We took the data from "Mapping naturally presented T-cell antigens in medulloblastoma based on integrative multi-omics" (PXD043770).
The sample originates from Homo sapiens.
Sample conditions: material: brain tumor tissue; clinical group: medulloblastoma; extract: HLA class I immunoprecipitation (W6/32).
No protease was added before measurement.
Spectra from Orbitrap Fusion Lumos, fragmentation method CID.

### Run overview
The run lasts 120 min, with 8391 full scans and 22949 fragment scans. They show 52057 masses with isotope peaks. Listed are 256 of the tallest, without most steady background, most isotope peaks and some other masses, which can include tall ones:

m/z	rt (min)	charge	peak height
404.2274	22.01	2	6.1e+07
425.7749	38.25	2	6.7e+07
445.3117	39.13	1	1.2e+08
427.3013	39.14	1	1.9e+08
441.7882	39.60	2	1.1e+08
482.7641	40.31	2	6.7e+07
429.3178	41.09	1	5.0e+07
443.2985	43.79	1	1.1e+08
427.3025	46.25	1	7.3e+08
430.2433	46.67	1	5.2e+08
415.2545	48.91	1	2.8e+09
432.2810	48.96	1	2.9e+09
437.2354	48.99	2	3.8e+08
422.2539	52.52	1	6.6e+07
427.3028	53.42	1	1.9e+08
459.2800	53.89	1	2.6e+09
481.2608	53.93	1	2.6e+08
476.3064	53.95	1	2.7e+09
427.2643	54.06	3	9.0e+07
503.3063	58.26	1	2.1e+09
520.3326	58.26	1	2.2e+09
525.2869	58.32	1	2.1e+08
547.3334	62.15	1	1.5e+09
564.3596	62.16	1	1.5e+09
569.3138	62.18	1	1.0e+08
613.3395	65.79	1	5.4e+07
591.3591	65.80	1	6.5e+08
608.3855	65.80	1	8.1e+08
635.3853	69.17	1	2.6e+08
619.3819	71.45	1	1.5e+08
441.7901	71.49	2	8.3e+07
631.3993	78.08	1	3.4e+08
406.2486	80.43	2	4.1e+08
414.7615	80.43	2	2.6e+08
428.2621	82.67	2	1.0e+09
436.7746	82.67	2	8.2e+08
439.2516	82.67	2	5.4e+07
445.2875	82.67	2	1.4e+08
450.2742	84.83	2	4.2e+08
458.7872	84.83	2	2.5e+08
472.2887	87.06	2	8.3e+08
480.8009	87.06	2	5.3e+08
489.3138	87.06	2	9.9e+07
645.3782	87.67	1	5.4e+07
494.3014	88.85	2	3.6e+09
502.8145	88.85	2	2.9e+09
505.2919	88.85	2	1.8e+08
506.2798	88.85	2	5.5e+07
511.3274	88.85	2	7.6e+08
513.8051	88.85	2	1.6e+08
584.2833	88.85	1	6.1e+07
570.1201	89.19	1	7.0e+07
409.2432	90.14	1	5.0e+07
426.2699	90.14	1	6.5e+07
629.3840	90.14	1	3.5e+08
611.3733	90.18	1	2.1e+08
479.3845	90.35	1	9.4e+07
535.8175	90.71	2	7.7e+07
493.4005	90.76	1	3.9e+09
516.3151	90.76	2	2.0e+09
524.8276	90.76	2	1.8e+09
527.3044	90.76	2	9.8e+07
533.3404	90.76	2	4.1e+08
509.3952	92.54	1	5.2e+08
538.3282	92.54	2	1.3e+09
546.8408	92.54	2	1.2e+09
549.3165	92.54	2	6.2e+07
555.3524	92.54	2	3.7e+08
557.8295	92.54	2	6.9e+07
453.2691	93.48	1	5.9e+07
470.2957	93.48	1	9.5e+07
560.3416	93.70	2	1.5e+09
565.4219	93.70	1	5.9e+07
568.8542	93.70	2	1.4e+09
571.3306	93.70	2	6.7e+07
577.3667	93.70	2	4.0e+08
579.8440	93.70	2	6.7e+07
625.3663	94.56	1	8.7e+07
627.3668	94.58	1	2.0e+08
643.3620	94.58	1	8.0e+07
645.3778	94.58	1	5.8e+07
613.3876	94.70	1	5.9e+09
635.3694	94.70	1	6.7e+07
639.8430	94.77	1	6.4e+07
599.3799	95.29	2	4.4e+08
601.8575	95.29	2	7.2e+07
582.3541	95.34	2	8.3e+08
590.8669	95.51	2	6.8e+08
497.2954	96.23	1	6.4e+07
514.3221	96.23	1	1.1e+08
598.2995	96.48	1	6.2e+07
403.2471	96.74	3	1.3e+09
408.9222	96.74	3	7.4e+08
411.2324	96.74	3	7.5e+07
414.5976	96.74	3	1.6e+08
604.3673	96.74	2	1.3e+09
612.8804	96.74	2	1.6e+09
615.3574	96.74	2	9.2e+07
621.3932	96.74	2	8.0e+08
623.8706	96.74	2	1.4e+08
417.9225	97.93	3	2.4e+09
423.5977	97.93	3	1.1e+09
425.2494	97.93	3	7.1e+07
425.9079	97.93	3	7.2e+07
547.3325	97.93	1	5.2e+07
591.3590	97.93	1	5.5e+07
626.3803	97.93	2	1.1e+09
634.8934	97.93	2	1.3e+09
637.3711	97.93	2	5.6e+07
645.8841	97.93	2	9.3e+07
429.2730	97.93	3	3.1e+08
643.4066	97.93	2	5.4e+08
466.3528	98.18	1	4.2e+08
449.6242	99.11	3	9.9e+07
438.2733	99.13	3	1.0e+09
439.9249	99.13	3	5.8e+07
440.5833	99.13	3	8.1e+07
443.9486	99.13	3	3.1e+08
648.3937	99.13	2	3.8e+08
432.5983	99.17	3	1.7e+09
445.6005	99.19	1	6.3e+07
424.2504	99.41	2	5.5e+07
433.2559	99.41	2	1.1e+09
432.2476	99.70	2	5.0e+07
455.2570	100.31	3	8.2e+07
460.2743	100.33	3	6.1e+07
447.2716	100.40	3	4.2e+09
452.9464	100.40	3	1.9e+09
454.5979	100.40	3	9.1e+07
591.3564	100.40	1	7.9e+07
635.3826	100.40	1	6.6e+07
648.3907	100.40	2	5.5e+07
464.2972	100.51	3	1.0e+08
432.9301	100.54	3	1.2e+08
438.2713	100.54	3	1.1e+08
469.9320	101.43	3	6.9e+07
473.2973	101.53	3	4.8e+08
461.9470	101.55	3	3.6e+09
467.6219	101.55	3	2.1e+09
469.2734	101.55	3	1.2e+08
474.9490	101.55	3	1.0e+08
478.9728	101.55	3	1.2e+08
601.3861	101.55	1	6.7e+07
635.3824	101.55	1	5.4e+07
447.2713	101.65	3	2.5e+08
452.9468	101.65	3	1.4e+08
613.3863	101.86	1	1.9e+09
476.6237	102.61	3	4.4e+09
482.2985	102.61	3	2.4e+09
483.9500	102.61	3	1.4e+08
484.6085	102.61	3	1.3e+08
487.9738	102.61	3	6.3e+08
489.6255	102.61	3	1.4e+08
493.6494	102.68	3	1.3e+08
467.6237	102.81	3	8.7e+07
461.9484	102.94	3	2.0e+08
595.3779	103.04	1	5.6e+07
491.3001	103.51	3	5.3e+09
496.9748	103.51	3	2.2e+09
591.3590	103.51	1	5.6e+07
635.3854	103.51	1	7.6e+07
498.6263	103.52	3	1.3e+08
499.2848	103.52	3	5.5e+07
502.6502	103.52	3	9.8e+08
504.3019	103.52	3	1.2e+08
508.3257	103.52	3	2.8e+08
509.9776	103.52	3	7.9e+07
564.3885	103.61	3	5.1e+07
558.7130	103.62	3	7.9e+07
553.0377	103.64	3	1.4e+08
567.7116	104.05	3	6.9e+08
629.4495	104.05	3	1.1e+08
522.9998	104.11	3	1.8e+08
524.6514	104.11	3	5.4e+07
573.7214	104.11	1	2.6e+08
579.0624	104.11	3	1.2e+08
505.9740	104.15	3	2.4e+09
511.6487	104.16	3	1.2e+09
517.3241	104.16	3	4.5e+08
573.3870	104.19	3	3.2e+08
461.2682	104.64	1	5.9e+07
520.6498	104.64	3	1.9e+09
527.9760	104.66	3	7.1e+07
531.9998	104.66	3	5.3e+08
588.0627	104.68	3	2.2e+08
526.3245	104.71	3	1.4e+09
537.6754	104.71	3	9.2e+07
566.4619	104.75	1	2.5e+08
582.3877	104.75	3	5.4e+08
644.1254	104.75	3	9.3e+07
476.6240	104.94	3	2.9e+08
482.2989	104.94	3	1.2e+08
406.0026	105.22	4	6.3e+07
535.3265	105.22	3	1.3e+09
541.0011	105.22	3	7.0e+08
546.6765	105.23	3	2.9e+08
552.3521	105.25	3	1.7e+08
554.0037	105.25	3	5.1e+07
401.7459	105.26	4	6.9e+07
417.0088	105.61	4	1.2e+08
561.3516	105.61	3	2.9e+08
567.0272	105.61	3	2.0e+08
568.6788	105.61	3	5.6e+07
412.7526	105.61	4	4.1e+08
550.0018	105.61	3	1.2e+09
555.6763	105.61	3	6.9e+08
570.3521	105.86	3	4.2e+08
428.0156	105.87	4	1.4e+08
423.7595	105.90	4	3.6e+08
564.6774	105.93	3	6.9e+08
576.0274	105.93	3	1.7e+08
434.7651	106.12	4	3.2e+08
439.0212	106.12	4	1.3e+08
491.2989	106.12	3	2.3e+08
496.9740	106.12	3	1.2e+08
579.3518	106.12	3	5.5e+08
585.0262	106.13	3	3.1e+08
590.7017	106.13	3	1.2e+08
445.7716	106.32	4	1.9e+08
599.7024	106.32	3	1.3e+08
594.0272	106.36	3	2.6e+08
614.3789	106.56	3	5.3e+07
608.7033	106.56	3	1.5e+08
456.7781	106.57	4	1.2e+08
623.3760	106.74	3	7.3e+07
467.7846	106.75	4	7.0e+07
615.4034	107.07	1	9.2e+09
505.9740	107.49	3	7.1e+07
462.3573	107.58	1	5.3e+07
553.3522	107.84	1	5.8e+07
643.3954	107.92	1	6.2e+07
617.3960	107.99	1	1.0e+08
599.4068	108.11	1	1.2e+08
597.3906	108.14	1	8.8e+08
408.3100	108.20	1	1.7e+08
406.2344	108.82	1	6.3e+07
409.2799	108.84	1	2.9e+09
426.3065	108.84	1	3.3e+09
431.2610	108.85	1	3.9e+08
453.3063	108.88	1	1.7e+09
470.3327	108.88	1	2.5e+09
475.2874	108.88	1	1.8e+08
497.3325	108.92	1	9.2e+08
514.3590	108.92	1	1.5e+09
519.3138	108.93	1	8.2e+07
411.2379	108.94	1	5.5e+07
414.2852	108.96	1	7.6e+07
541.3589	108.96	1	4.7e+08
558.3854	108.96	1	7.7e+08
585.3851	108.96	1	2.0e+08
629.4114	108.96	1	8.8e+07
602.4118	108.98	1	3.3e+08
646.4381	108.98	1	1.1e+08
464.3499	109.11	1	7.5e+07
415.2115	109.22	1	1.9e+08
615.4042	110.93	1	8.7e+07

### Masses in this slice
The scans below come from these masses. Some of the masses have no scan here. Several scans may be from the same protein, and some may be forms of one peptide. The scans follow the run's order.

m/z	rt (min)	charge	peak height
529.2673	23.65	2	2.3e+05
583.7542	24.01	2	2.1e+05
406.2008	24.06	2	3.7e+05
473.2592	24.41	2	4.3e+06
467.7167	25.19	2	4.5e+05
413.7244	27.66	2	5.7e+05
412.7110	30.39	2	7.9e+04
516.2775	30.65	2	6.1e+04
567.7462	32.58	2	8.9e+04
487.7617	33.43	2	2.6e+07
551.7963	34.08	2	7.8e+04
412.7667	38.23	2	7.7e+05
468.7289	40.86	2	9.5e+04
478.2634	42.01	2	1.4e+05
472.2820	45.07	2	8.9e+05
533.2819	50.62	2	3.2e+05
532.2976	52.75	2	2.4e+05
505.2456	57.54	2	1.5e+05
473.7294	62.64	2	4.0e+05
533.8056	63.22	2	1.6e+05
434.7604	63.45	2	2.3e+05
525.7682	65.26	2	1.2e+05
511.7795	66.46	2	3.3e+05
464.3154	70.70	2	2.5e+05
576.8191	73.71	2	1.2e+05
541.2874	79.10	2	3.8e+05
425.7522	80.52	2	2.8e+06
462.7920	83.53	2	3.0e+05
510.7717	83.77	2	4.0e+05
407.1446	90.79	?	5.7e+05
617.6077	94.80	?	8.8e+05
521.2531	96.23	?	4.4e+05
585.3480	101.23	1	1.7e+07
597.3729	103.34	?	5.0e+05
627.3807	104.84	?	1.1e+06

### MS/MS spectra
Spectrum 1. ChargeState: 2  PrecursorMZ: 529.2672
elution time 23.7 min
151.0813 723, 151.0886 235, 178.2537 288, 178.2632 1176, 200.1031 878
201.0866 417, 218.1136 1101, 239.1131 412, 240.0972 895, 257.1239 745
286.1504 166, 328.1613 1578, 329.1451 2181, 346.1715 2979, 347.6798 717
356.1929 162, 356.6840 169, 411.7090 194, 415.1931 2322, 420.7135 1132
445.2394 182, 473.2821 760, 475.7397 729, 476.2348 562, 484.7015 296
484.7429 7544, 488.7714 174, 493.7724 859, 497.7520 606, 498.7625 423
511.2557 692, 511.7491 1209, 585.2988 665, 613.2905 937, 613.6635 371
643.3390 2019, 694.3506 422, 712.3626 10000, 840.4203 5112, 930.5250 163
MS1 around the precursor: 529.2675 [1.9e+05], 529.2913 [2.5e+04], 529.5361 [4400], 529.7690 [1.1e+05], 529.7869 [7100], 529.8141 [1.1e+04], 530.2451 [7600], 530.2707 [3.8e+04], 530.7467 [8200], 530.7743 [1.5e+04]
Putative peptide: REEPTVQQA
Estimated confidence: 99%
Protein: Lethal(3)malignant brain tumor-like protein 3 (L3MBTL3, Q96JM7)
Matched peaks:
218.1136	y2
346.1715	y3
445.2394	y4
643.3390	y6
286.1504	b2
415.1931	b3
613.2905	b5
712.3626	b6
356.6840	b6 2+
840.4203	b7
420.7135	b7 2+
484.7429	b8 2+
200.1031	y2-H2O
201.0866	y2-NH3
328.1613	y3-H2O
329.1451	y3-NH3
694.3506	b6-H2O
347.6798	b6-H2O 2+
411.7090	b7-H2O 2+
475.7397	b8-H2O 2+
585.2988	a5
257.1239	int(QQ)
356.1929	int(VQQ)

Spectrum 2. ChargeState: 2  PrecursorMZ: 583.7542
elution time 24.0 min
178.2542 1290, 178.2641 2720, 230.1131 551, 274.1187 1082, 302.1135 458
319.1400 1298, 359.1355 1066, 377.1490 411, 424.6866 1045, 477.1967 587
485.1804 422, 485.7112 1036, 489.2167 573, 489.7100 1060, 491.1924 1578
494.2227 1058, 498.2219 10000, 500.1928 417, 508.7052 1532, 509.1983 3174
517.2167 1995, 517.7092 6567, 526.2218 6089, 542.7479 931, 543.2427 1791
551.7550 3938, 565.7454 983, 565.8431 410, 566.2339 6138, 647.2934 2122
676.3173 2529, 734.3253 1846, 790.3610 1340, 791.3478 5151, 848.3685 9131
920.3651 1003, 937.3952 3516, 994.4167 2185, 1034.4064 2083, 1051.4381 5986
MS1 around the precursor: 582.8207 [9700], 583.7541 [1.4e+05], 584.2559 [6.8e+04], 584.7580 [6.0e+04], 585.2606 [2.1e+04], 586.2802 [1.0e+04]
Putative peptide: GNFGGSRNM(+15.99)GGP
Estimated confidence: 99%
Protein: Heterogeneous nuclear ribonucleoproteins A2/B1 (HNRNPA2B1, P22626)
Matched peaks:
230.1131	y3
377.1490	y4
491.1924	y5
647.2934	y6
734.3253	y7
791.3478	y8
848.3685	y9
424.6866	y9 2+
498.2219	y10 2+
319.1400	b3
676.3173	b7
790.3610	b8
937.3952	b9
994.4167	b10
1051.4381	b11
526.2218	b11 2+
489.2167	y10-H2O 2+
489.7100	y10-NH3 2+
302.1135	b3-NH3
359.1355	b4-NH3
920.3651	b9-NH3
1034.4064	b11-NH3
517.2167	b11-H2O 2+
517.7092	b11-NH3 2+
551.7550	parent-CH4SO 2+

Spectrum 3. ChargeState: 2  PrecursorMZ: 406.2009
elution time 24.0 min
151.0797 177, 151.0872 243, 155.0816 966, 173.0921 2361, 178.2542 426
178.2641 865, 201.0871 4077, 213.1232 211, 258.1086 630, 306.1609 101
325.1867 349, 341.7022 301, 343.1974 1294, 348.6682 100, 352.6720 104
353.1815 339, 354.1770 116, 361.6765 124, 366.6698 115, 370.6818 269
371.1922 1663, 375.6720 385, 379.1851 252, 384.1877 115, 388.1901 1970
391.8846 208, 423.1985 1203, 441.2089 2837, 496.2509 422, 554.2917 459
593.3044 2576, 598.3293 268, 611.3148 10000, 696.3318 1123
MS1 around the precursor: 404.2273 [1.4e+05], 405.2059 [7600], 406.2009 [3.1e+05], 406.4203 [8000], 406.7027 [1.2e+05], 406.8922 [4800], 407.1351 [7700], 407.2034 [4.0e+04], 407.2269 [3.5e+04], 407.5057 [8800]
Putative peptide: AEGLSHTP
Estimated confidence: 99%
Protein: E3 ubiquitin-protein ligase pellino homolog 1 (PELI1, Q96FA3)
Matched peaks:
354.1770	y3
441.2089	y4
554.2917	y5
611.3148	y6
306.1609	y6 2+
370.6818	y7 2+
201.0871	b2
258.1086	b3
371.1922	b4
696.3318	b7
348.6682	b7 2+
423.1985	y4-H2O
593.3044	y6-H2O
361.6765	y7-H2O 2+
353.1815	b4-H2O
173.0921	a2
343.1974	a4

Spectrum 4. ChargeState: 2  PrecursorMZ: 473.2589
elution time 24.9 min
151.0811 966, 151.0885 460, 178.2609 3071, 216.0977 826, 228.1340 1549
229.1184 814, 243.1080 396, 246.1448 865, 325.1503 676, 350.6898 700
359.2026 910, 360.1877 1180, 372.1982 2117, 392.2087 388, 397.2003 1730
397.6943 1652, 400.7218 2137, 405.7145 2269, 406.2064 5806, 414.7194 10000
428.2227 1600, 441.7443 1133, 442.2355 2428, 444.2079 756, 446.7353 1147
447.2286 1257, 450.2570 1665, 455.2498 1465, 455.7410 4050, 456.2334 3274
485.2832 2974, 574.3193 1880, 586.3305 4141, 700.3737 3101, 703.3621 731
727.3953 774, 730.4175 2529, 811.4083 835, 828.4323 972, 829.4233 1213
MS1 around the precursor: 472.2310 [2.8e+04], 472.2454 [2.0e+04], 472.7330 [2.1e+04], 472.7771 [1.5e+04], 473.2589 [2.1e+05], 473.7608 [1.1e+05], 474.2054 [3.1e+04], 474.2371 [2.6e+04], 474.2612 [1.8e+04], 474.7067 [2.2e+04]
Putative peptide: SQRITNQV
Estimated confidence: 99%
Protein: 26S proteasome non-ATPase regulatory subunit 7 (PSMD7, P51665)
Matched peaks:
246.1448	y2
360.1877	y3
574.3193	y5
730.4175	y6
216.0977	b2
372.1982	b3
485.2832	b4
586.3305	b5
700.3737	b6
350.6898	b6 2+
828.4323	b7
414.7194	b7 2+
228.1340	y2-H2O
229.1184	y2-NH3
444.2079	y4-NH3
811.4083	b7-NH3
405.7145	b7-H2O 2+
406.2064	b7-NH3 2+
243.1080	int(NQ)

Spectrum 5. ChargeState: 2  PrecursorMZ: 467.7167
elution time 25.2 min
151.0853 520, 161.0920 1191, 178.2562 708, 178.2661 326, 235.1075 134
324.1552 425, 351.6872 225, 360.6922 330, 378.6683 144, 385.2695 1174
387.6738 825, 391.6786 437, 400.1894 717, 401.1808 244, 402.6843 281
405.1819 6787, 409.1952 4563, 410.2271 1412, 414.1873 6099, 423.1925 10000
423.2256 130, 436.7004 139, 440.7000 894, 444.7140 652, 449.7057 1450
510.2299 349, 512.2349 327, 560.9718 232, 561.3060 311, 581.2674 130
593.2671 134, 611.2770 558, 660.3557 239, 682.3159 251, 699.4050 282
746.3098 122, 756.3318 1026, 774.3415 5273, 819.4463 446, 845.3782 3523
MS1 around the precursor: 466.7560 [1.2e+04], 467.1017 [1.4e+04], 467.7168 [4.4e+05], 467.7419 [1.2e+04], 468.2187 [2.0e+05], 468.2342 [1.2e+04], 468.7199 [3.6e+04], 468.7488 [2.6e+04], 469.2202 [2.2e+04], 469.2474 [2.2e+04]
Putative peptide: ADHVSTYAA
Estimated confidence: 99%
Protein: HLA class II histocompatibility antigen, DP alpha 1 chain (HLA-DPA1, P20036)
Matched peaks:
161.0920	y2
324.1552	y3
512.2349	y5
510.2299	b5
611.2770	b6
774.3415	b7
387.6738	b7 2+
845.3782	b8
593.2671	b6-H2O
756.3318	b7-H2O
378.6683	b7-H2O 2+
414.1873	b8-H2O 2+
235.1075	int(YA)

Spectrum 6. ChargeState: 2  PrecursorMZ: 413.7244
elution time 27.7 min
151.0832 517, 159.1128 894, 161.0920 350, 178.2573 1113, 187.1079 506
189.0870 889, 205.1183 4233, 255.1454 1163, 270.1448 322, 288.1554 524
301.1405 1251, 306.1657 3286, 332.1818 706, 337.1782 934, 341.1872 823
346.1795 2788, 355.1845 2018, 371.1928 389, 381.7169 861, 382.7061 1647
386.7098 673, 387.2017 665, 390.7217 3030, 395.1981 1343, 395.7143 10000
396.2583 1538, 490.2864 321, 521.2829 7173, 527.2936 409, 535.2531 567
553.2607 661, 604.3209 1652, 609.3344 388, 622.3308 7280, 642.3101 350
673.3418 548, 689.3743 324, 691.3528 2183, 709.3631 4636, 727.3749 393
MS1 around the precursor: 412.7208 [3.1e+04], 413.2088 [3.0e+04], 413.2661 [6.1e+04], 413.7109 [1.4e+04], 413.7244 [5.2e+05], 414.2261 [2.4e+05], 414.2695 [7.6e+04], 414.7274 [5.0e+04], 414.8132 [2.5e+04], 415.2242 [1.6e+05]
Putative peptide: AQHALTSV
Estimated confidence: 99%
Protein: C-X-C chemokine receptor type 4 (CXCR4, P61073)
Matched peaks:
205.1183	y2
306.1657	y3
490.2864	y5
521.2829	b5
622.3308	b6
709.3631	b7
355.1845	b7 2+
187.1079	y2-H2O
288.1554	y3-H2O
609.3344	y6-H2O
604.3209	b6-H2O
691.3528	b7-H2O
346.1795	b7-H2O 2+
161.0920	int(TS-CO)
189.0870	int(TS)

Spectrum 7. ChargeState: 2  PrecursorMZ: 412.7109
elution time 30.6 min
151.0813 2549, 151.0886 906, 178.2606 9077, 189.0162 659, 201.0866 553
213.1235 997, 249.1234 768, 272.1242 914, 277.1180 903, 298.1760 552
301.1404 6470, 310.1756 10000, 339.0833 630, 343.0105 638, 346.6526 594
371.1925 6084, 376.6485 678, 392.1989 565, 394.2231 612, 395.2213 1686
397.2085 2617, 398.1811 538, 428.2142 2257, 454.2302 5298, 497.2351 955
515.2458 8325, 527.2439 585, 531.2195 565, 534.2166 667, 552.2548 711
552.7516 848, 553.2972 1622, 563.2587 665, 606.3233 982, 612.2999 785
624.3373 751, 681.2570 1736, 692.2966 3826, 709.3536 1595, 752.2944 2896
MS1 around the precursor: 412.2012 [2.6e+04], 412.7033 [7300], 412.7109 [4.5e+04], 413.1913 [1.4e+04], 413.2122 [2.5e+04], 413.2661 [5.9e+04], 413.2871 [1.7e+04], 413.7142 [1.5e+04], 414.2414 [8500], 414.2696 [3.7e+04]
Putative peptide: AEAVGSPPP
Estimated confidence: 99%
Protein: Epsin-1 (EPN1, Q9Y6I3)
Matched peaks:
213.1235	y2
310.1756	y3
397.2085	y4
454.2302	y5
553.2972	y6
624.3373	y7
201.0866	b2
272.1242	b3
371.1925	b4
428.2142	b5
515.2458	b6
612.2999	b7
709.3536	b8
606.3233	y7-H2O
497.2351	b6-H2O

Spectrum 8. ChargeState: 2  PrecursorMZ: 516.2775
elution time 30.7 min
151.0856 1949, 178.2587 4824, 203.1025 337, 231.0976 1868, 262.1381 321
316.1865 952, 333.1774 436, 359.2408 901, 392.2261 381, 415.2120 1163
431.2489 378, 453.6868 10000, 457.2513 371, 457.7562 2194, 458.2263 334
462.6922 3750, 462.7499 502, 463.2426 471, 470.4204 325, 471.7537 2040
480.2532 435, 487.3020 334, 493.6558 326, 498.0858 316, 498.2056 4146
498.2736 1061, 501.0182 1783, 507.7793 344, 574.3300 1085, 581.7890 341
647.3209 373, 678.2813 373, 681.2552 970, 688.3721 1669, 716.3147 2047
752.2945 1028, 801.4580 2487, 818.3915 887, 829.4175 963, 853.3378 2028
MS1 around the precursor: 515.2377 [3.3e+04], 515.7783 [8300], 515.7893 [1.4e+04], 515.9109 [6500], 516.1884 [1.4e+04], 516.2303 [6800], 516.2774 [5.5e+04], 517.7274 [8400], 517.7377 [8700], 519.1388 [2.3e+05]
Putative peptide: TEINSQRIA
Estimated confidence: 99%
Protein: Pleckstrin homology domain-containing family F member 1 (PLEKHF1, Q96S99)
Matched peaks:
359.2408	y3
487.3020	y4
574.3300	y5
688.3721	y6
801.4580	y7
231.0976	b2
458.2263	b4
829.4175	b7
415.2120	b7 2+
471.7537	b8 2+
392.2261	y7-H2O 2+
462.7499	b8-H2O 2+
463.2426	b8-NH3 2+
203.1025	a2
316.1865	a3

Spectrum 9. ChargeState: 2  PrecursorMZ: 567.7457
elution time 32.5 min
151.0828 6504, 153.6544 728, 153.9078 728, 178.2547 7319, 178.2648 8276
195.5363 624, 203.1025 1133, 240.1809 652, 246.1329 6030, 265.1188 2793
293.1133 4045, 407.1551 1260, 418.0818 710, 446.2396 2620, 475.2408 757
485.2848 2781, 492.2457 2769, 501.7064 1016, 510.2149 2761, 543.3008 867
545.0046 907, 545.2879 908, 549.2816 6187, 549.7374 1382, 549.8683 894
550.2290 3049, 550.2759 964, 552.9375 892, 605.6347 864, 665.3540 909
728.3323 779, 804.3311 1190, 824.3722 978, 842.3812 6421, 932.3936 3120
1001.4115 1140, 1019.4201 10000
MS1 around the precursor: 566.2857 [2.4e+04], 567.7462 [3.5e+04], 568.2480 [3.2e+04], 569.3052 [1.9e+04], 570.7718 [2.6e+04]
Putative peptide: YENPHYQSP
Estimated confidence: 99%
Protein: Ribosome biogenesis protein BRX1 homolog (BRIX1, Q8TDN6)
Matched peaks:
203.1025	y2
728.3323	y6
842.3812	y7
293.1133	b2
407.1551	b3
804.3311	b6
932.3936	b7
1019.4201	b8
510.2149	b8 2+
824.3722	y7-H2O
1001.4115	b8-H2O
501.7064	b8-NH3 2+
265.1188	a2

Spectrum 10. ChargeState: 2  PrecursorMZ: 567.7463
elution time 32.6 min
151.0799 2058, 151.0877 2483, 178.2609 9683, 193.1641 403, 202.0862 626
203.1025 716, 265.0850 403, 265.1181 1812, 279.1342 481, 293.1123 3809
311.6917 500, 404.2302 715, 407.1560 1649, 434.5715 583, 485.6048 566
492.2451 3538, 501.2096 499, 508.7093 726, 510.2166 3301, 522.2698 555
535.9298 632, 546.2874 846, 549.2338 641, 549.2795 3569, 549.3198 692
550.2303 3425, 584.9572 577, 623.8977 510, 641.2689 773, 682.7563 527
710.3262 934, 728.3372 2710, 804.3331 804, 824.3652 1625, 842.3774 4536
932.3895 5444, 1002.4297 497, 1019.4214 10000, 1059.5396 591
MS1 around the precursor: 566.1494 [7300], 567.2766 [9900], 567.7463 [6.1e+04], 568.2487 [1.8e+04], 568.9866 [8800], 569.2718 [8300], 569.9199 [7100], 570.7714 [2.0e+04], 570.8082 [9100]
The same precursor as scan 9 and at about the same time. Recurring here: that scan's b3, b6, b7, b8, b8 2+, y2, y6 and y7.
Putative peptide: YENPHYQSP
Estimated confidence: 99%
Protein: Ribosome biogenesis protein BRX1 homolog (BRIX1, Q8TDN6)
Matched peaks:
203.1025	y2
728.3372	y6
842.3774	y7
293.1123	b2
407.1560	b3
641.2689	b5
804.3331	b6
932.3895	b7
1019.4214	b8
510.2166	b8 2+
710.3262	y6-H2O
824.3652	y7-H2O
501.2096	b8-H2O 2+
265.1181	a2

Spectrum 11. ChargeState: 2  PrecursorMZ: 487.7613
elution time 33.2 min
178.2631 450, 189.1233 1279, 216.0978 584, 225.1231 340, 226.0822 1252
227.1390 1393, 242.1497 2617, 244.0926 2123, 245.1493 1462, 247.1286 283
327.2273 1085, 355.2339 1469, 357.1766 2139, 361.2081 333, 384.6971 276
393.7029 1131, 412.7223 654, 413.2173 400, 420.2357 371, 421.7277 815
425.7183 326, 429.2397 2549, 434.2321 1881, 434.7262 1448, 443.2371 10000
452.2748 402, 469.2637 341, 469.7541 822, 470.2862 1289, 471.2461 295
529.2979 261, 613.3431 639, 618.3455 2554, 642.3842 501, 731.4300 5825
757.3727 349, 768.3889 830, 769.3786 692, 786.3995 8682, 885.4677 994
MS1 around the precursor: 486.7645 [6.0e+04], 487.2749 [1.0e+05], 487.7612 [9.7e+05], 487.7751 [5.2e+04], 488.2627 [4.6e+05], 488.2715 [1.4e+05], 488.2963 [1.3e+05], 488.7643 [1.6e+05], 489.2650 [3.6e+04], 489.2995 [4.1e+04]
Putative peptide: NEIKDSVVA
Estimated confidence: 99%
Protein: Elongation factor 2 (EEF2, P13639)
Matched peaks:
189.1233	y2
618.3455	y6
731.4300	y7
244.0926	b2
357.1766	b3
786.3995	b7
393.7029	b7 2+
885.4677	b8
443.2371	b8 2+
226.0822	b2-H2O
768.3889	b7-H2O
769.3786	b7-NH3
384.6971	b7-H2O 2+
434.2321	b8-H2O 2+
434.7262	b8-NH3 2+
216.0978	a2

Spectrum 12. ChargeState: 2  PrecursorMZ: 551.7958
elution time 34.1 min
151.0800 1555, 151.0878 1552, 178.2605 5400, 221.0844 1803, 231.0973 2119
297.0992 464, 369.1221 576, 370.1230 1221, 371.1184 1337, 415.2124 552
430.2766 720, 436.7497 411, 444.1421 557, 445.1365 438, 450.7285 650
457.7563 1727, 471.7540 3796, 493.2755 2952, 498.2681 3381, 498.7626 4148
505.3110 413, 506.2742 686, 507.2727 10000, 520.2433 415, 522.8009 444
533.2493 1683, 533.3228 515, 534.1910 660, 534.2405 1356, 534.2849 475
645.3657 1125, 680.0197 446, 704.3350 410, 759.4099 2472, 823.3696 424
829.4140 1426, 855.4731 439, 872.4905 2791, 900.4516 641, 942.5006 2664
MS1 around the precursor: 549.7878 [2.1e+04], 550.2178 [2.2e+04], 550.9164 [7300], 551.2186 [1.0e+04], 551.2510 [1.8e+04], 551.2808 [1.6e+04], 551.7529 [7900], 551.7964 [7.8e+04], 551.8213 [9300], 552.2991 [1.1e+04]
Relative to scan 8, the neutral mass is about 71.04 Da heavier. The peaks in common include scan 8's b2, b7, b7 2+ and b8 2+. Moved by the same mass: that scan's y3 to 430.2766 (y4 here), y5 to 645.3657 (y6 here), y6 to 759.4099 (y7 here), y7 to 872.4905 (y8 here).
Putative peptide: TEINSQRIAA
Estimated confidence: 99%
Protein: Pleckstrin homology domain-containing family F member 1 (PLEKHF1, Q96S99)
Matched peaks:
430.2766	y4
645.3657	y6
759.4099	y7
872.4905	y8
436.7497	y8 2+
231.0973	b2
829.4140	b7
415.2124	b7 2+
942.5006	b8
471.7540	b8 2+
507.2727	b9 2+
855.4731	y8-NH3
498.2681	b9-H2O 2+
498.7626	b9-NH3 2+

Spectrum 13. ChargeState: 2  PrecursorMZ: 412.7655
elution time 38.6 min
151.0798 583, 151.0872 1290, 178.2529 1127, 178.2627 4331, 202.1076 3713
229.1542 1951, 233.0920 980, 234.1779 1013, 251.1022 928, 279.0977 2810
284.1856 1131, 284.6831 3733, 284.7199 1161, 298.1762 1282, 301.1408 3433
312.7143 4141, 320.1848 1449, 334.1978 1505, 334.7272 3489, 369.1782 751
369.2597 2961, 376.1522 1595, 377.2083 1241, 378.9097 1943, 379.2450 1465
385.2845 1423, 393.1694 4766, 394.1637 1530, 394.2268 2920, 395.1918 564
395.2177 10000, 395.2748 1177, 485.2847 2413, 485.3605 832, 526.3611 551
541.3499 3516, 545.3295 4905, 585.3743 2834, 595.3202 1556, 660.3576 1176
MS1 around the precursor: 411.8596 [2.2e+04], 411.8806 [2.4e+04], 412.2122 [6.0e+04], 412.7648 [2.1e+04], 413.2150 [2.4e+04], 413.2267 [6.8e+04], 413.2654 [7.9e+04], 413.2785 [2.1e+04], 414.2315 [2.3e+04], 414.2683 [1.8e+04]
Putative peptide: no reliable match

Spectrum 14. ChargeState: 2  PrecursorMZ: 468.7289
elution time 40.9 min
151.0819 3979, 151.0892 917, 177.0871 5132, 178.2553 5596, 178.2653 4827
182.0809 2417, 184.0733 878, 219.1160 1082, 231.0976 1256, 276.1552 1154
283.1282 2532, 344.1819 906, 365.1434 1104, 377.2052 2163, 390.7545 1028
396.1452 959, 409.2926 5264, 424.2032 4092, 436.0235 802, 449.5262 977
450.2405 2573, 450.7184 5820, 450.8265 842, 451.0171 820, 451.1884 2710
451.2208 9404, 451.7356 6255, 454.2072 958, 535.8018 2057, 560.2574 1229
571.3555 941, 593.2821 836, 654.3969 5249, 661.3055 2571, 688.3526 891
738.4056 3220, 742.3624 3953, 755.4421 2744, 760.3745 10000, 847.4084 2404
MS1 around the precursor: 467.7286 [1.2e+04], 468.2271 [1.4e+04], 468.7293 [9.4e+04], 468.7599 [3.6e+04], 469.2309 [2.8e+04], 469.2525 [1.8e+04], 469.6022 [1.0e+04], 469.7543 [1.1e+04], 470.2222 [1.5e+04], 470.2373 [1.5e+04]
Putative peptide: TELESTVSA
Estimated confidence: 99%
Protein: Son of sevenless homolog 2 (SOS2, Q07890)
Matched peaks:
177.0871	y2
276.1552	y3
377.2052	y4
593.2821	y6
231.0976	b2
344.1819	b3
560.2574	b5
661.3055	b6
760.3745	b7
847.4084	b8
688.3526	y7-H2O
742.3624	b7-H2O

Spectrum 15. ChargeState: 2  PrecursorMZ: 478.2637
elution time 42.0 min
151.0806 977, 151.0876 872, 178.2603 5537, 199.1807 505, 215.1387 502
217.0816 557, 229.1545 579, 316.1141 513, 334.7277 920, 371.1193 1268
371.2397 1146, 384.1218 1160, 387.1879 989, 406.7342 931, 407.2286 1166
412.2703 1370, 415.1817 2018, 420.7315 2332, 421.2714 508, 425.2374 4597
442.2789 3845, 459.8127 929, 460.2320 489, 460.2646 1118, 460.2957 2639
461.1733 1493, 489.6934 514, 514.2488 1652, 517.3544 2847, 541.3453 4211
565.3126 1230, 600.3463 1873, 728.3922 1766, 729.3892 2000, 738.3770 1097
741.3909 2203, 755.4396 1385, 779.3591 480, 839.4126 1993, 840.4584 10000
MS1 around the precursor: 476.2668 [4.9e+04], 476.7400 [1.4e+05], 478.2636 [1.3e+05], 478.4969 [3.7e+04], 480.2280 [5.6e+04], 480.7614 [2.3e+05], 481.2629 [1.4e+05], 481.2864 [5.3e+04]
Putative peptide: AEDVVARVP
Estimated confidence: 99%
Protein: Lysine-specific demethylase PHF2 (PHF2, O75151)
Matched peaks:
215.1387	y2
371.2397	y3
442.2789	y4
541.3453	y5
755.4396	y7
316.1141	b3
415.1817	b4
514.2488	b5
741.3909	b7
840.4584	b8
420.7315	b8 2+
387.1879	a4

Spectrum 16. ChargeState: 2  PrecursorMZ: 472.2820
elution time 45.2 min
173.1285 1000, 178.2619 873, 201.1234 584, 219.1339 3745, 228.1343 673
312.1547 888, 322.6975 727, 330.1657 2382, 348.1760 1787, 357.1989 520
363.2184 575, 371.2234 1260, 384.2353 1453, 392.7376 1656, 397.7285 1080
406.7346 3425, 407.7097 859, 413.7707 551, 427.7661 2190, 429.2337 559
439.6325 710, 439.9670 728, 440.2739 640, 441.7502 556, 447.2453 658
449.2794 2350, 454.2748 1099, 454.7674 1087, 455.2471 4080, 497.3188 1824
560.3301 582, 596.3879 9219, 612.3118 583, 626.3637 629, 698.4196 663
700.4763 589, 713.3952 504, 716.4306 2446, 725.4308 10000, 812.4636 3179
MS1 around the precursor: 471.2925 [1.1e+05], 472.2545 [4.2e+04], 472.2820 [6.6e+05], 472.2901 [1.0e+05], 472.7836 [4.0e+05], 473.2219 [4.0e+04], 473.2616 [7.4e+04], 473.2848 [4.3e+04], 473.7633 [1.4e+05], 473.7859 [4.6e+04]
Putative peptide: VQRLVESI
Estimated confidence: 99%
Protein: E3 ubiquitin-protein ligase RNF213 (RNF213, Q63HN8)
Matched peaks:
219.1339	y2
348.1760	y3
447.2453	y4
560.3301	y5
716.4306	y6
228.1343	b2
384.2353	b3
497.3188	b4
596.3879	b5
725.4308	b6
363.2184	b6 2+
812.4636	b7
406.7346	b7 2+
201.1234	y2-H2O
330.1657	y3-H2O
429.2337	y4-H2O
698.4196	y6-H2O
397.7285	b7-H2O 2+

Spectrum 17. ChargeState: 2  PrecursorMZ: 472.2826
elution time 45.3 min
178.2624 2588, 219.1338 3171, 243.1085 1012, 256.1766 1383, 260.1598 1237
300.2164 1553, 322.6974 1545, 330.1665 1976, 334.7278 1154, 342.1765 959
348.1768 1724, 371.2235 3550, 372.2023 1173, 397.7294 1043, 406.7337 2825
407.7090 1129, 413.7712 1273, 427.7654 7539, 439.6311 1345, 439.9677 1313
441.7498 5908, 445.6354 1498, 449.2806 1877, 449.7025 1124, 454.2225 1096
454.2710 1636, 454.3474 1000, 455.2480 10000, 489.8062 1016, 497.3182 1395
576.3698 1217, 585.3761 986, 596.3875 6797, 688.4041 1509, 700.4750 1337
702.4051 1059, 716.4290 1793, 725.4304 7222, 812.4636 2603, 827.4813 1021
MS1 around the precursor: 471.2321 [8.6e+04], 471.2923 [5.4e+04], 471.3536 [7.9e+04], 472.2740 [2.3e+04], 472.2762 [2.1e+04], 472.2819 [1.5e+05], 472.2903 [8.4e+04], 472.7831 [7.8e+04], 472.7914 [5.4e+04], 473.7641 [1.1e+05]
The same precursor as scan 16 and at about the same time. Shared peaks include that scan's b4, b5, b6, b7, b7 2+, y2, y3 and y6.
Putative peptide: VQRLVESI
Estimated confidence: 98%
Protein: E3 ubiquitin-protein ligase RNF213 (RNF213, Q63HN8)
Matched peaks:
219.1338	y2
348.1768	y3
716.4290	y6
497.3182	b4
596.3875	b5
725.4304	b6
812.4636	b7
406.7337	b7 2+
330.1665	y3-H2O
397.7294	b7-H2O 2+

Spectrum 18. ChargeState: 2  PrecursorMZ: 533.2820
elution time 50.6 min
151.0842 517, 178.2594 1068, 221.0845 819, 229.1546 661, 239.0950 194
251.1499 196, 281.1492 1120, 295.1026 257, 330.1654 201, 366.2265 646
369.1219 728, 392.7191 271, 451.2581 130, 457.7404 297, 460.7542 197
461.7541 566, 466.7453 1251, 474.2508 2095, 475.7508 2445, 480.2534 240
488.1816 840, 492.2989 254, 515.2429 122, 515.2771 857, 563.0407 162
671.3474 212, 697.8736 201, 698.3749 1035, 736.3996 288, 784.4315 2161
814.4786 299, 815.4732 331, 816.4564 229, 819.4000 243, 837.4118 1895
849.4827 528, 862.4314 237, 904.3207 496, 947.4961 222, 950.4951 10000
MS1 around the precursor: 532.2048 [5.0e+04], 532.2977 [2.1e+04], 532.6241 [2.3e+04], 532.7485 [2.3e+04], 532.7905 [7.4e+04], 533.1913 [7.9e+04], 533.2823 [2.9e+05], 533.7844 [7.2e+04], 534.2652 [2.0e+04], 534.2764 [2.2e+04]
Putative peptide: SELSRTYLP
Estimated confidence: 99%
Protein: Cytosolic carboxypeptidase 1 (AGTPBP1, Q9UPW5)
Matched peaks:
229.1546	y2
736.3996	y6
849.4827	y7
330.1654	b3
837.4118	b7
950.4951	b8
475.7508	b8 2+
819.4000	b7-H2O
466.7453	b8-H2O 2+

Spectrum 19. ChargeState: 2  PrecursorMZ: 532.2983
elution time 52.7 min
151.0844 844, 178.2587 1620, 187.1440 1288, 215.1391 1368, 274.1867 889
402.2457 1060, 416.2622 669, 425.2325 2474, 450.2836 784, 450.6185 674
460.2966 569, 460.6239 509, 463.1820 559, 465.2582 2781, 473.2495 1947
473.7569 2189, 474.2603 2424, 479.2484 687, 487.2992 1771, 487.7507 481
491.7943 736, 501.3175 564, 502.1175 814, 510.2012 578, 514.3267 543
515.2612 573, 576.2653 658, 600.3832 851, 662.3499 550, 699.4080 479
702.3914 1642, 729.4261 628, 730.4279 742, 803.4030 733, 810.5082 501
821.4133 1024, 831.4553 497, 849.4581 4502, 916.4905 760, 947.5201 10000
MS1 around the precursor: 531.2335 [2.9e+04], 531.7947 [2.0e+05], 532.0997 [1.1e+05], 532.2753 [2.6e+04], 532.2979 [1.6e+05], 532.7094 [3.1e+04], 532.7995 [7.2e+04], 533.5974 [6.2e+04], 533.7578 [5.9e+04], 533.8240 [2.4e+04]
Putative peptide: TLFSNVQRV
Estimated confidence: 99%
Protein: Rho guanine nucleotide exchange factor 15 (ARHGEF15, O94989)
Matched peaks:
274.1867	y2
402.2457	y3
501.3175	y4
702.3914	y6
849.4581	y7
425.2325	y7 2+
215.1391	b2
662.3499	b6
473.7569	b8 2+
831.4553	y7-H2O
187.1440	a2
474.2603	b8 2+ M+1

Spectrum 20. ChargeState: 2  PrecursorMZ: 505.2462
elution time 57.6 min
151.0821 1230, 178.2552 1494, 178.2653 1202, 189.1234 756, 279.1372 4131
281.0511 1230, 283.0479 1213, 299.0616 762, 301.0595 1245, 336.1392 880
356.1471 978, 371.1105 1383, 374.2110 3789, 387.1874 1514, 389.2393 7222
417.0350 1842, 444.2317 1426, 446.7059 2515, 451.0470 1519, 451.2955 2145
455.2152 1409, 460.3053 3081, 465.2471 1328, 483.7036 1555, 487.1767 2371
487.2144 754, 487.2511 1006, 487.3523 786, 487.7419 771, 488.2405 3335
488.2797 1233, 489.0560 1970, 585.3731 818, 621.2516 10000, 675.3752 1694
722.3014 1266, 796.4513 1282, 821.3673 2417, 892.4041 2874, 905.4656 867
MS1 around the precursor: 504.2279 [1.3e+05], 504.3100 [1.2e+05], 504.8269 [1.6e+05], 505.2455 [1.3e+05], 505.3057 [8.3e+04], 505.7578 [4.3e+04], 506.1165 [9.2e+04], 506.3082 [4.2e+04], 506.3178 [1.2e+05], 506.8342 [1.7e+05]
Putative peptide: SEQFETVAV
Estimated confidence: 98%
Protein: TGF-beta receptor type-2 (TGFBR2, P37173)
Matched peaks:
189.1234	y2
389.2393	y4
621.2516	b5
722.3014	b6
821.3673	b7
892.4041	b8

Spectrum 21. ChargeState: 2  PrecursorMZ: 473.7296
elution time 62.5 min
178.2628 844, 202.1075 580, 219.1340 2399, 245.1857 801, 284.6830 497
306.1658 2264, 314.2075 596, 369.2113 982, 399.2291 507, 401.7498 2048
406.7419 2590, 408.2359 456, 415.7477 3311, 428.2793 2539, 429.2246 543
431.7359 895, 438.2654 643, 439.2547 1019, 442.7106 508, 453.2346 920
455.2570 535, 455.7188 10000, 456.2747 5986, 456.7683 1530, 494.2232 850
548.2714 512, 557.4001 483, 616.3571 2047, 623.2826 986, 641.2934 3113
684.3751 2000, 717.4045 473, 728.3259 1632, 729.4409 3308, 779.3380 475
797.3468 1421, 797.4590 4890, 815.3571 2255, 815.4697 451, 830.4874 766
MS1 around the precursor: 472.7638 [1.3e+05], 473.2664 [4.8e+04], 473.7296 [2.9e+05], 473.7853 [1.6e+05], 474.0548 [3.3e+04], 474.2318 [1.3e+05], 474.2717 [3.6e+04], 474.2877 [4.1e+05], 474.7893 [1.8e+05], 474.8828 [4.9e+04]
Putative peptide: TQYTFSSI
Estimated confidence: 99%
Protein: FACT complex subunit SSRP1 (SSRP1, Q08945)
Matched peaks:
219.1340	y2
306.1658	y3
453.2346	y4
494.2232	b4
641.2934	b5
728.3259	b6
815.3571	b7
623.2826	b5-H2O
797.3468	b7-H2O

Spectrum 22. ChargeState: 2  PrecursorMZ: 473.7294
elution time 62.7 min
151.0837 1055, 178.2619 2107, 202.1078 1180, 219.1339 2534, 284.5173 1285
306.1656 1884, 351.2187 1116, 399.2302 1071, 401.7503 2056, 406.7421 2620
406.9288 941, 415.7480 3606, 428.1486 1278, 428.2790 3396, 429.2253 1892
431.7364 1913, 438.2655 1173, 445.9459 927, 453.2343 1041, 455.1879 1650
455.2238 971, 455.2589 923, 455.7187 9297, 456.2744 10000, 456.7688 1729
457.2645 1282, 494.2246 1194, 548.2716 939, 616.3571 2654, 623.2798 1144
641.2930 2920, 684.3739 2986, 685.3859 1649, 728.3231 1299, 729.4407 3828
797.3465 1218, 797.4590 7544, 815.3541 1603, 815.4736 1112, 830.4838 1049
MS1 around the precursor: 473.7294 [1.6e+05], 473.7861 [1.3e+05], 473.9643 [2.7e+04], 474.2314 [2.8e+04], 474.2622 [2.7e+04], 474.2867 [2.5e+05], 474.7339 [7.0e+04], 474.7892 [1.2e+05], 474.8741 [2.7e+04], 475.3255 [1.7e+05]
Same precursor as scan 21 and at about the same time. The peaks in common include scan 21's b4, b5, b6, b7, y2, y3 and y4.
Putative peptide: TQYTFSSI
Estimated confidence: 99%
Protein: FACT complex subunit SSRP1 (SSRP1, Q08945)
Matched peaks:
219.1339	y2
306.1656	y3
453.2343	y4
494.2246	b4
641.2930	b5
728.3231	b6
815.3541	b7
623.2798	b5-H2O
797.3465	b7-H2O

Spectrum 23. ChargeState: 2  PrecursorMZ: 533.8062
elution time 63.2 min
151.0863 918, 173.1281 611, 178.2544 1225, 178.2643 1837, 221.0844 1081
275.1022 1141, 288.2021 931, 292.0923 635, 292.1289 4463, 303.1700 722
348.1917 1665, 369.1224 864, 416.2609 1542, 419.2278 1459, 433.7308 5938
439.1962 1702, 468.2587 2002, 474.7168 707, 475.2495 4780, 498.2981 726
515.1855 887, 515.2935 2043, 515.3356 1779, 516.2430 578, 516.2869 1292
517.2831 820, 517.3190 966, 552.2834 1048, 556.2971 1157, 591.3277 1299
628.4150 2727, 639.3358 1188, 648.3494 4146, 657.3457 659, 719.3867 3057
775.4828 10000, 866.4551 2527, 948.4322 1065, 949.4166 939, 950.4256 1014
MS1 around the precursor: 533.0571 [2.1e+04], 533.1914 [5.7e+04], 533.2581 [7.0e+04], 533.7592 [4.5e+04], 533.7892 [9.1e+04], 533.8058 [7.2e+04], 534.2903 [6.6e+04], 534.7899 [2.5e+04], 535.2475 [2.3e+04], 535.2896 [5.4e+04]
Putative peptide: YQFIVQRI
Estimated confidence: 99%
Protein: Proton-coupled amino acid transporter 1 (SLC36A1, Q7Z2H8)
Matched peaks:
288.2021	y2
416.2609	y3
515.3356	y4
628.4150	y5
775.4828	y6
292.1289	b2
439.1962	b3
552.2834	b4
468.2587	b7 2+
498.2981	y4-NH3
275.1022	b2-NH3
Probably mixed in: SLFAGGM(+15.99)LRV/2 at m/z 533.79, with b3 348.1917, b4 419.2278, y5 591.3277, y6 648.3494, y7 719.3867, y8 866.4551

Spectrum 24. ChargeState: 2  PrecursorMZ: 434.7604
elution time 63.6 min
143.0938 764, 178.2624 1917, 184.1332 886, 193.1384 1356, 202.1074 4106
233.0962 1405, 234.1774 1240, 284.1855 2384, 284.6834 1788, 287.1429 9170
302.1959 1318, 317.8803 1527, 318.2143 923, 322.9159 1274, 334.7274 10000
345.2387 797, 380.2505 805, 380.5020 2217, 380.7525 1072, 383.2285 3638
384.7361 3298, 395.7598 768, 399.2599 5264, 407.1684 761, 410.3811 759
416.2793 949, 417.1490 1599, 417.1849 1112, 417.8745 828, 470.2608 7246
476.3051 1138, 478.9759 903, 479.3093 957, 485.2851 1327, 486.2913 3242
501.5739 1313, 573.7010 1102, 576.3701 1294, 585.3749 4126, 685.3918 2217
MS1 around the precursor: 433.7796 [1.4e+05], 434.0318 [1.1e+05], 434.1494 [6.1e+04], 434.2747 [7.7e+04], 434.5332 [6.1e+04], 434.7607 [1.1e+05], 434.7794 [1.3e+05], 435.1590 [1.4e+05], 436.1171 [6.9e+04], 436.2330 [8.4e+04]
Putative peptide: SVLVSPPAV
Estimated confidence: 90%
Protein: Krueppel-like factor 10 (KLF10, Q13118)
Matched peaks:
383.2285	y4
470.2608	y5
399.2599	b4
486.2913	b5

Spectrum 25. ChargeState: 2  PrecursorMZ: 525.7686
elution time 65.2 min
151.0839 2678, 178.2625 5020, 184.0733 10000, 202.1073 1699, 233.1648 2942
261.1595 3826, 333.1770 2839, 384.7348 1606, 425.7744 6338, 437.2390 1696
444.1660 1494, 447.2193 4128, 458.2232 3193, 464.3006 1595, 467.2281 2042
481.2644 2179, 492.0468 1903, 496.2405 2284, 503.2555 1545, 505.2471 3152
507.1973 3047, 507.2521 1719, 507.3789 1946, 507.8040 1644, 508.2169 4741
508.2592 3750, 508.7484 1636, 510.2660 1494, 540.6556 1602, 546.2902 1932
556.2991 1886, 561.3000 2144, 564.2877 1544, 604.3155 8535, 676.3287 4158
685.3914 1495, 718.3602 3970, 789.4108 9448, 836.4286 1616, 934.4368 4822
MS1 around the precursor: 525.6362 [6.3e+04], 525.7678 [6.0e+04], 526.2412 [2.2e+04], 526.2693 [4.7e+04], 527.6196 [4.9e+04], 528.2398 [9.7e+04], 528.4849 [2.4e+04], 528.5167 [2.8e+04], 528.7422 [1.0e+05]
Putative peptide: PM(+15.99)FIVNTNV
Estimated confidence: 90%
Protein: Macrophage migration inhibitory factor (MIF, P14174)
Matched peaks:
333.1770	y3
447.2193	y4
546.2902	y5
505.2471	b4
604.3155	b5
718.3602	b6
789.4108	y7-NH3

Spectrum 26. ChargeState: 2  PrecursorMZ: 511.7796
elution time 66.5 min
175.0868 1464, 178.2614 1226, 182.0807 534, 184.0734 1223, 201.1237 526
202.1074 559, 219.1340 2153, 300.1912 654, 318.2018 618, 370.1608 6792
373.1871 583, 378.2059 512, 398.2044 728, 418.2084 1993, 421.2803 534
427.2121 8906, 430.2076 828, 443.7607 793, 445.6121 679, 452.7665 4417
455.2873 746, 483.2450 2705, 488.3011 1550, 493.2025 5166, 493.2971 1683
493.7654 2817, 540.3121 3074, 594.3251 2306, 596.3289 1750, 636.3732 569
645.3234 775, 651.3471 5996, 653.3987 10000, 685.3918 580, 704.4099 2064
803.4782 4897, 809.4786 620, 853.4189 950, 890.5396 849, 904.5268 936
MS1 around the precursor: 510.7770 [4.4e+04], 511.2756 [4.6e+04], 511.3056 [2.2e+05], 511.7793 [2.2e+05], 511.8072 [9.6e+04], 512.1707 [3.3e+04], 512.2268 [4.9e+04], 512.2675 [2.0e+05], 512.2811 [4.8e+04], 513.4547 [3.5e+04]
Putative peptide: NVNVIISTY
Estimated confidence: 99%
Protein: Elongation factor 2 (EEF2, P13639)
Matched peaks:
182.0807	y1
370.1608	y3
483.2450	y4
596.3289	y5
540.3121	b5
653.3987	b6
636.3732	b6-NH3

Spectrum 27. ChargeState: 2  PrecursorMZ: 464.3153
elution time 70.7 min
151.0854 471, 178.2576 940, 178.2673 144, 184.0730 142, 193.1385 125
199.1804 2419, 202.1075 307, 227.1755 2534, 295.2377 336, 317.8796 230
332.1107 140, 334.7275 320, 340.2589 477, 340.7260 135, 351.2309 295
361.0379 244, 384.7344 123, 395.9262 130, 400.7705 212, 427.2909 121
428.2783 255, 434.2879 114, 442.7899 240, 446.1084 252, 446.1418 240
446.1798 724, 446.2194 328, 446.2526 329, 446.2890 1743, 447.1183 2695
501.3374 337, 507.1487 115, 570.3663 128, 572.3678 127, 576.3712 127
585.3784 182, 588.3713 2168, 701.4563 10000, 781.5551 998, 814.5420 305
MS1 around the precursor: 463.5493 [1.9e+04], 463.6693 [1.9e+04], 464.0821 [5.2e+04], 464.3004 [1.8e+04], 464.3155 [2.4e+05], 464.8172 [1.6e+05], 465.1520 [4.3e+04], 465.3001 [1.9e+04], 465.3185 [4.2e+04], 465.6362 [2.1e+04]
Putative peptide: ILISKLLGA
Estimated confidence: 55%
Lower-ranked matches: ILLSLQKI 35%; LLLSLKQL 5%
Protein: Toll-like receptor 7 (TLR7, Q9NYK1), if the peptide is right
Matched peaks for the first candidate:
501.3374	y5
588.3713	y6
701.4563	y7
351.2309	y7 2+
814.5420	y8
227.1755	b2
340.2589	b3
427.2909	b4
781.5551	b7
570.3663	y6-H2O
199.1804	a2

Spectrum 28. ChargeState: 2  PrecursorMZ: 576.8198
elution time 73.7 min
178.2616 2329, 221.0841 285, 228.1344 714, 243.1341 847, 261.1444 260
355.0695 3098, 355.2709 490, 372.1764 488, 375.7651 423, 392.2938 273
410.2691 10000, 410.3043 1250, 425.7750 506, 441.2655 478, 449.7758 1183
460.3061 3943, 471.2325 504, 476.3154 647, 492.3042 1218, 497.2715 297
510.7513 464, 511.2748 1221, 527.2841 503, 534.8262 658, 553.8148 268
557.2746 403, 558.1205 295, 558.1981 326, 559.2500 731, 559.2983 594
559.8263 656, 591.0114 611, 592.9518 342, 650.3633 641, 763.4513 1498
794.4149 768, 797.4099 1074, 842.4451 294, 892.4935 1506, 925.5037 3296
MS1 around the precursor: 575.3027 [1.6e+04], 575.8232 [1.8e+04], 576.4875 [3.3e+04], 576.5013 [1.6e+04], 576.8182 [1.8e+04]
Putative peptide: VQKFFLEEI
Estimated confidence: 99%
Protein: Mitochondrial import receptor subunit TOM20 homolog (TOMM20, Q15388)
Matched peaks:
261.1444	y2
797.4099	y6
925.5037	y7
527.2841	y8 2+
228.1344	b2
650.3633	b5
763.4513	b6
892.4935	b7
511.2748	b8 2+
243.1341	y2-H2O
372.1764	y3-H2O

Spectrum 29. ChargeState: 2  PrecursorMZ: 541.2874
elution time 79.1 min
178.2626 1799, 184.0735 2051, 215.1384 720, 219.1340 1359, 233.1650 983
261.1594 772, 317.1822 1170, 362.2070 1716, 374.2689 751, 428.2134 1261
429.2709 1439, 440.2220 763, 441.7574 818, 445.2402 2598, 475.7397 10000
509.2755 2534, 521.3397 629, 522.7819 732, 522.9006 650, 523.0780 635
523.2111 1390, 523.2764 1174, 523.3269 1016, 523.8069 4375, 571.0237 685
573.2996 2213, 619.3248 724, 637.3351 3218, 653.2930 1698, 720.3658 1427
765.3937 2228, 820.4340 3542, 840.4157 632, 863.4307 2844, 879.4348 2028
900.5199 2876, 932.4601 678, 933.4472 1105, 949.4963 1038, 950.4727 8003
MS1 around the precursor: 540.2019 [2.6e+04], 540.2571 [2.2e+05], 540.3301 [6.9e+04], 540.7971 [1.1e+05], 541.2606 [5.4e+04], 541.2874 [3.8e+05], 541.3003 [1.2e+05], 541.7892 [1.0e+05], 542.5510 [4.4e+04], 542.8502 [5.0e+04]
Putative peptide: TLFFQQNAL
Estimated confidence: 99%
Protein: Tyrosine-protein phosphatase non-receptor type 2 (PTPN2, P17706)
Matched peaks:
317.1822	y3
445.2402	y4
573.2996	y5
720.3658	y6
215.1384	b2
362.2070	b3
509.2755	b4
637.3351	b5
765.3937	b6
879.4348	b7
950.4727	b8
428.2134	y4-NH3
619.3248	b5-H2O
932.4601	b8-H2O
933.4472	b8-NH3
233.1650	int(LF-CO)
261.1594	int(LF)

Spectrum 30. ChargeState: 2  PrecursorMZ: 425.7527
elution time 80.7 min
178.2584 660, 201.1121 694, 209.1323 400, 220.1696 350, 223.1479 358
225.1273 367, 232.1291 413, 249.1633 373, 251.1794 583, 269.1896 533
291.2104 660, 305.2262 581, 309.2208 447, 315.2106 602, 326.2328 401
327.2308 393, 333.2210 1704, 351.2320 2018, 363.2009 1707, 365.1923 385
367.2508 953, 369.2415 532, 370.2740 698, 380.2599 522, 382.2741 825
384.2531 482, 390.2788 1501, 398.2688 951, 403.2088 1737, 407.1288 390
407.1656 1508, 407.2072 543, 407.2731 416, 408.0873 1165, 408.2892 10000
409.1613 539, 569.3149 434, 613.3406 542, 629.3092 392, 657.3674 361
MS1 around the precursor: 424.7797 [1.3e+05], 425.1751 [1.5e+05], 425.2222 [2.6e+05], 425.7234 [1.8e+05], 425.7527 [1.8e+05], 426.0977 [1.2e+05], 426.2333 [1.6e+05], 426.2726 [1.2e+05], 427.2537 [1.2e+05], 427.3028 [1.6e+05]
Putative peptide: no confident match

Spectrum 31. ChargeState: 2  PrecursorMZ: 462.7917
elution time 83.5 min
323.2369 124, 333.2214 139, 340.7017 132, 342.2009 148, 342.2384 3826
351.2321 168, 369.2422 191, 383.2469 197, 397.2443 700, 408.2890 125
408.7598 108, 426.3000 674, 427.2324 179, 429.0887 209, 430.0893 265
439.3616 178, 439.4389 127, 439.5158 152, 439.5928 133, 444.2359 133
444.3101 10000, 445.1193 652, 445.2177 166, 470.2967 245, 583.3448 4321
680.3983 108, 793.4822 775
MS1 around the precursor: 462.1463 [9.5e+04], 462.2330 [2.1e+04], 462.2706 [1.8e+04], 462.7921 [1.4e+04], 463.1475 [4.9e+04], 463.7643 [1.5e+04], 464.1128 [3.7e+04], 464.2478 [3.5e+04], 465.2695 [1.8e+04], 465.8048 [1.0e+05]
Putative peptide: LIDLQPLI
Estimated confidence: 40%
Lower-ranked matches: IEVLQPLI 35%; LDIQLPII 10%; none of these 15%
Matched peaks for the first candidate:
342.2384	y3
470.2967	y4
342.2009	b3
583.3448	b5
680.3983	b6
793.4822	b7

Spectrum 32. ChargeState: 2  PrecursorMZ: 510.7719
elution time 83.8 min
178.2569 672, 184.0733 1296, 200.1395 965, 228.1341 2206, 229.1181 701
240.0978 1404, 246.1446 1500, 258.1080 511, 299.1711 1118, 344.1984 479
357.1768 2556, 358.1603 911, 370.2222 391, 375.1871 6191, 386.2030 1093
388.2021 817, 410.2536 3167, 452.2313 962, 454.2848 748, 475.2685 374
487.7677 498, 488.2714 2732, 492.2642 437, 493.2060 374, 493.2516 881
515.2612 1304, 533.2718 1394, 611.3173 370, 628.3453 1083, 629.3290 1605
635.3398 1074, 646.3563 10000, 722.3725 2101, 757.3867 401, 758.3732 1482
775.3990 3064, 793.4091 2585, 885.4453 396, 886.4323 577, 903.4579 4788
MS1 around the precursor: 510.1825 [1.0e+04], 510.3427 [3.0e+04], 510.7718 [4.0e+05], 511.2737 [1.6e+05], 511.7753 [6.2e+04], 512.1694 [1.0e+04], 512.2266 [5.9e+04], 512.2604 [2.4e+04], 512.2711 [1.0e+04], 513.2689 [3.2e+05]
Putative peptide: NLASFIEQV
Estimated confidence: 99%
Protein: Pterin-4-alpha-carbinolamine dehydratase (PCBD1, P61457)
Matched peaks:
246.1446	y2
375.1871	y3
488.2714	y4
635.3398	y5
722.3725	y6
793.4091	y7
228.1341	b2
299.1711	b3
386.2030	b4
533.2718	b5
646.3563	b6
775.3990	b7
903.4579	b8
229.1181	y2-NH3
357.1768	y3-H2O
358.1603	y3-NH3
515.2612	b5-H2O
628.3453	b6-H2O
629.3290	b6-NH3
757.3867	b7-H2O
758.3732	b7-NH3
885.4453	b8-H2O
886.4323	b8-NH3
200.1395	a2
240.0978	int(EQ-H2O)
258.1080	int(EQ)

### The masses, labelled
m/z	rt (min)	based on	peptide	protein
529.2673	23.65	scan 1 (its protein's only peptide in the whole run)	REEPTVQQA	L3MBTL3 (rests on one peptide)
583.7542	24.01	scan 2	GNFGGSRNM(+15.99)GGP	HNRNPA2B1
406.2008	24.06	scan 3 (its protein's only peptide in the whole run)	AEGLSHTP	PELI1 (rests on one peptide)
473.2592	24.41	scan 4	SQRITNQV	PSMD7
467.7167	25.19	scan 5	ADHVSTYAA	HLA-DPA1
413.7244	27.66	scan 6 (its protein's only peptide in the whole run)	AQHALTSV	CXCR4 (rests on one peptide)
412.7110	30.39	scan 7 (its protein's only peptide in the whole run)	AEAVGSPPP	EPN1 (rests on one peptide)
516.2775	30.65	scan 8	TEINSQRIA	PLEKHF1
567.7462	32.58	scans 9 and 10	YENPHYQSP	BRIX1
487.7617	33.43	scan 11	NEIKDSVVA	EEF2
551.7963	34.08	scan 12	TEINSQRIAA	PLEKHF1
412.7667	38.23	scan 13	unknown	-
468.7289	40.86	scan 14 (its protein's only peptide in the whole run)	TELESTVSA	SOS2 (rests on one peptide)
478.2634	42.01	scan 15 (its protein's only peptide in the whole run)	AEDVVARVP	PHF2 (rests on one peptide)
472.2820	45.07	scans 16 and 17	VQRLVESI	RNF213
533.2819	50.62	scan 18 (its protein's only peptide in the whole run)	SELSRTYLP	AGTPBP1 (rests on one peptide)
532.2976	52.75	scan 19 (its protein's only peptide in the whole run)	TLFSNVQRV	ARHGEF15 (rests on one peptide)
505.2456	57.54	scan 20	SEQFETVAV	TGFBR2
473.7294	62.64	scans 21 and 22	TQYTFSSI	SSRP1
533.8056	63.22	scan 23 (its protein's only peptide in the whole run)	YQFIVQRI	SLC36A1 (rests on one peptide)
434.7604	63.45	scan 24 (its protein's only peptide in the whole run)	SVLVSPPAV	KLF10 (rests on one peptide)
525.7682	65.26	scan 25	PM(+15.99)FIVNTNV	MIF
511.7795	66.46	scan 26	NVNVIISTY	EEF2
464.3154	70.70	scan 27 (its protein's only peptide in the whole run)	ILISKLLGA (uncertain)	TLR7, if the peptide is right (rests on one peptide)
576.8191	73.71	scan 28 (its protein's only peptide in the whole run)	VQKFFLEEI	TOMM20 (rests on one peptide)
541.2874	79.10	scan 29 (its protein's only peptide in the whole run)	TLFFQQNAL	PTPN2 (rests on one peptide)
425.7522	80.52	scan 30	unknown	-
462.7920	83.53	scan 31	LIDLQPLI (only a guess)	-
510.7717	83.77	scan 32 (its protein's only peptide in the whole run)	NLASFIEQV	PCBD1 (rests on one peptide)
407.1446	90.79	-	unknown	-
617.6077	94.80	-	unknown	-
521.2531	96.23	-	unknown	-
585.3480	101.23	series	likely an ethoxylated polymer, in a series 44.026 Da apart in neutral mass	-
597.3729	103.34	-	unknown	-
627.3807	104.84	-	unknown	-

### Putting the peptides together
- Scans 8 and 12: 2 peptides of Pleckstrin homology domain-containing family F member 1 (PLEKHF1, Q96S99). These scans cover residues 8-17 of its 279 residues.
- Scans 11 and 26: 2 peptides of Elongation factor 2 (EEF2, P13639). These scans cover residues 184-192 and 673-681 of its 858 residues.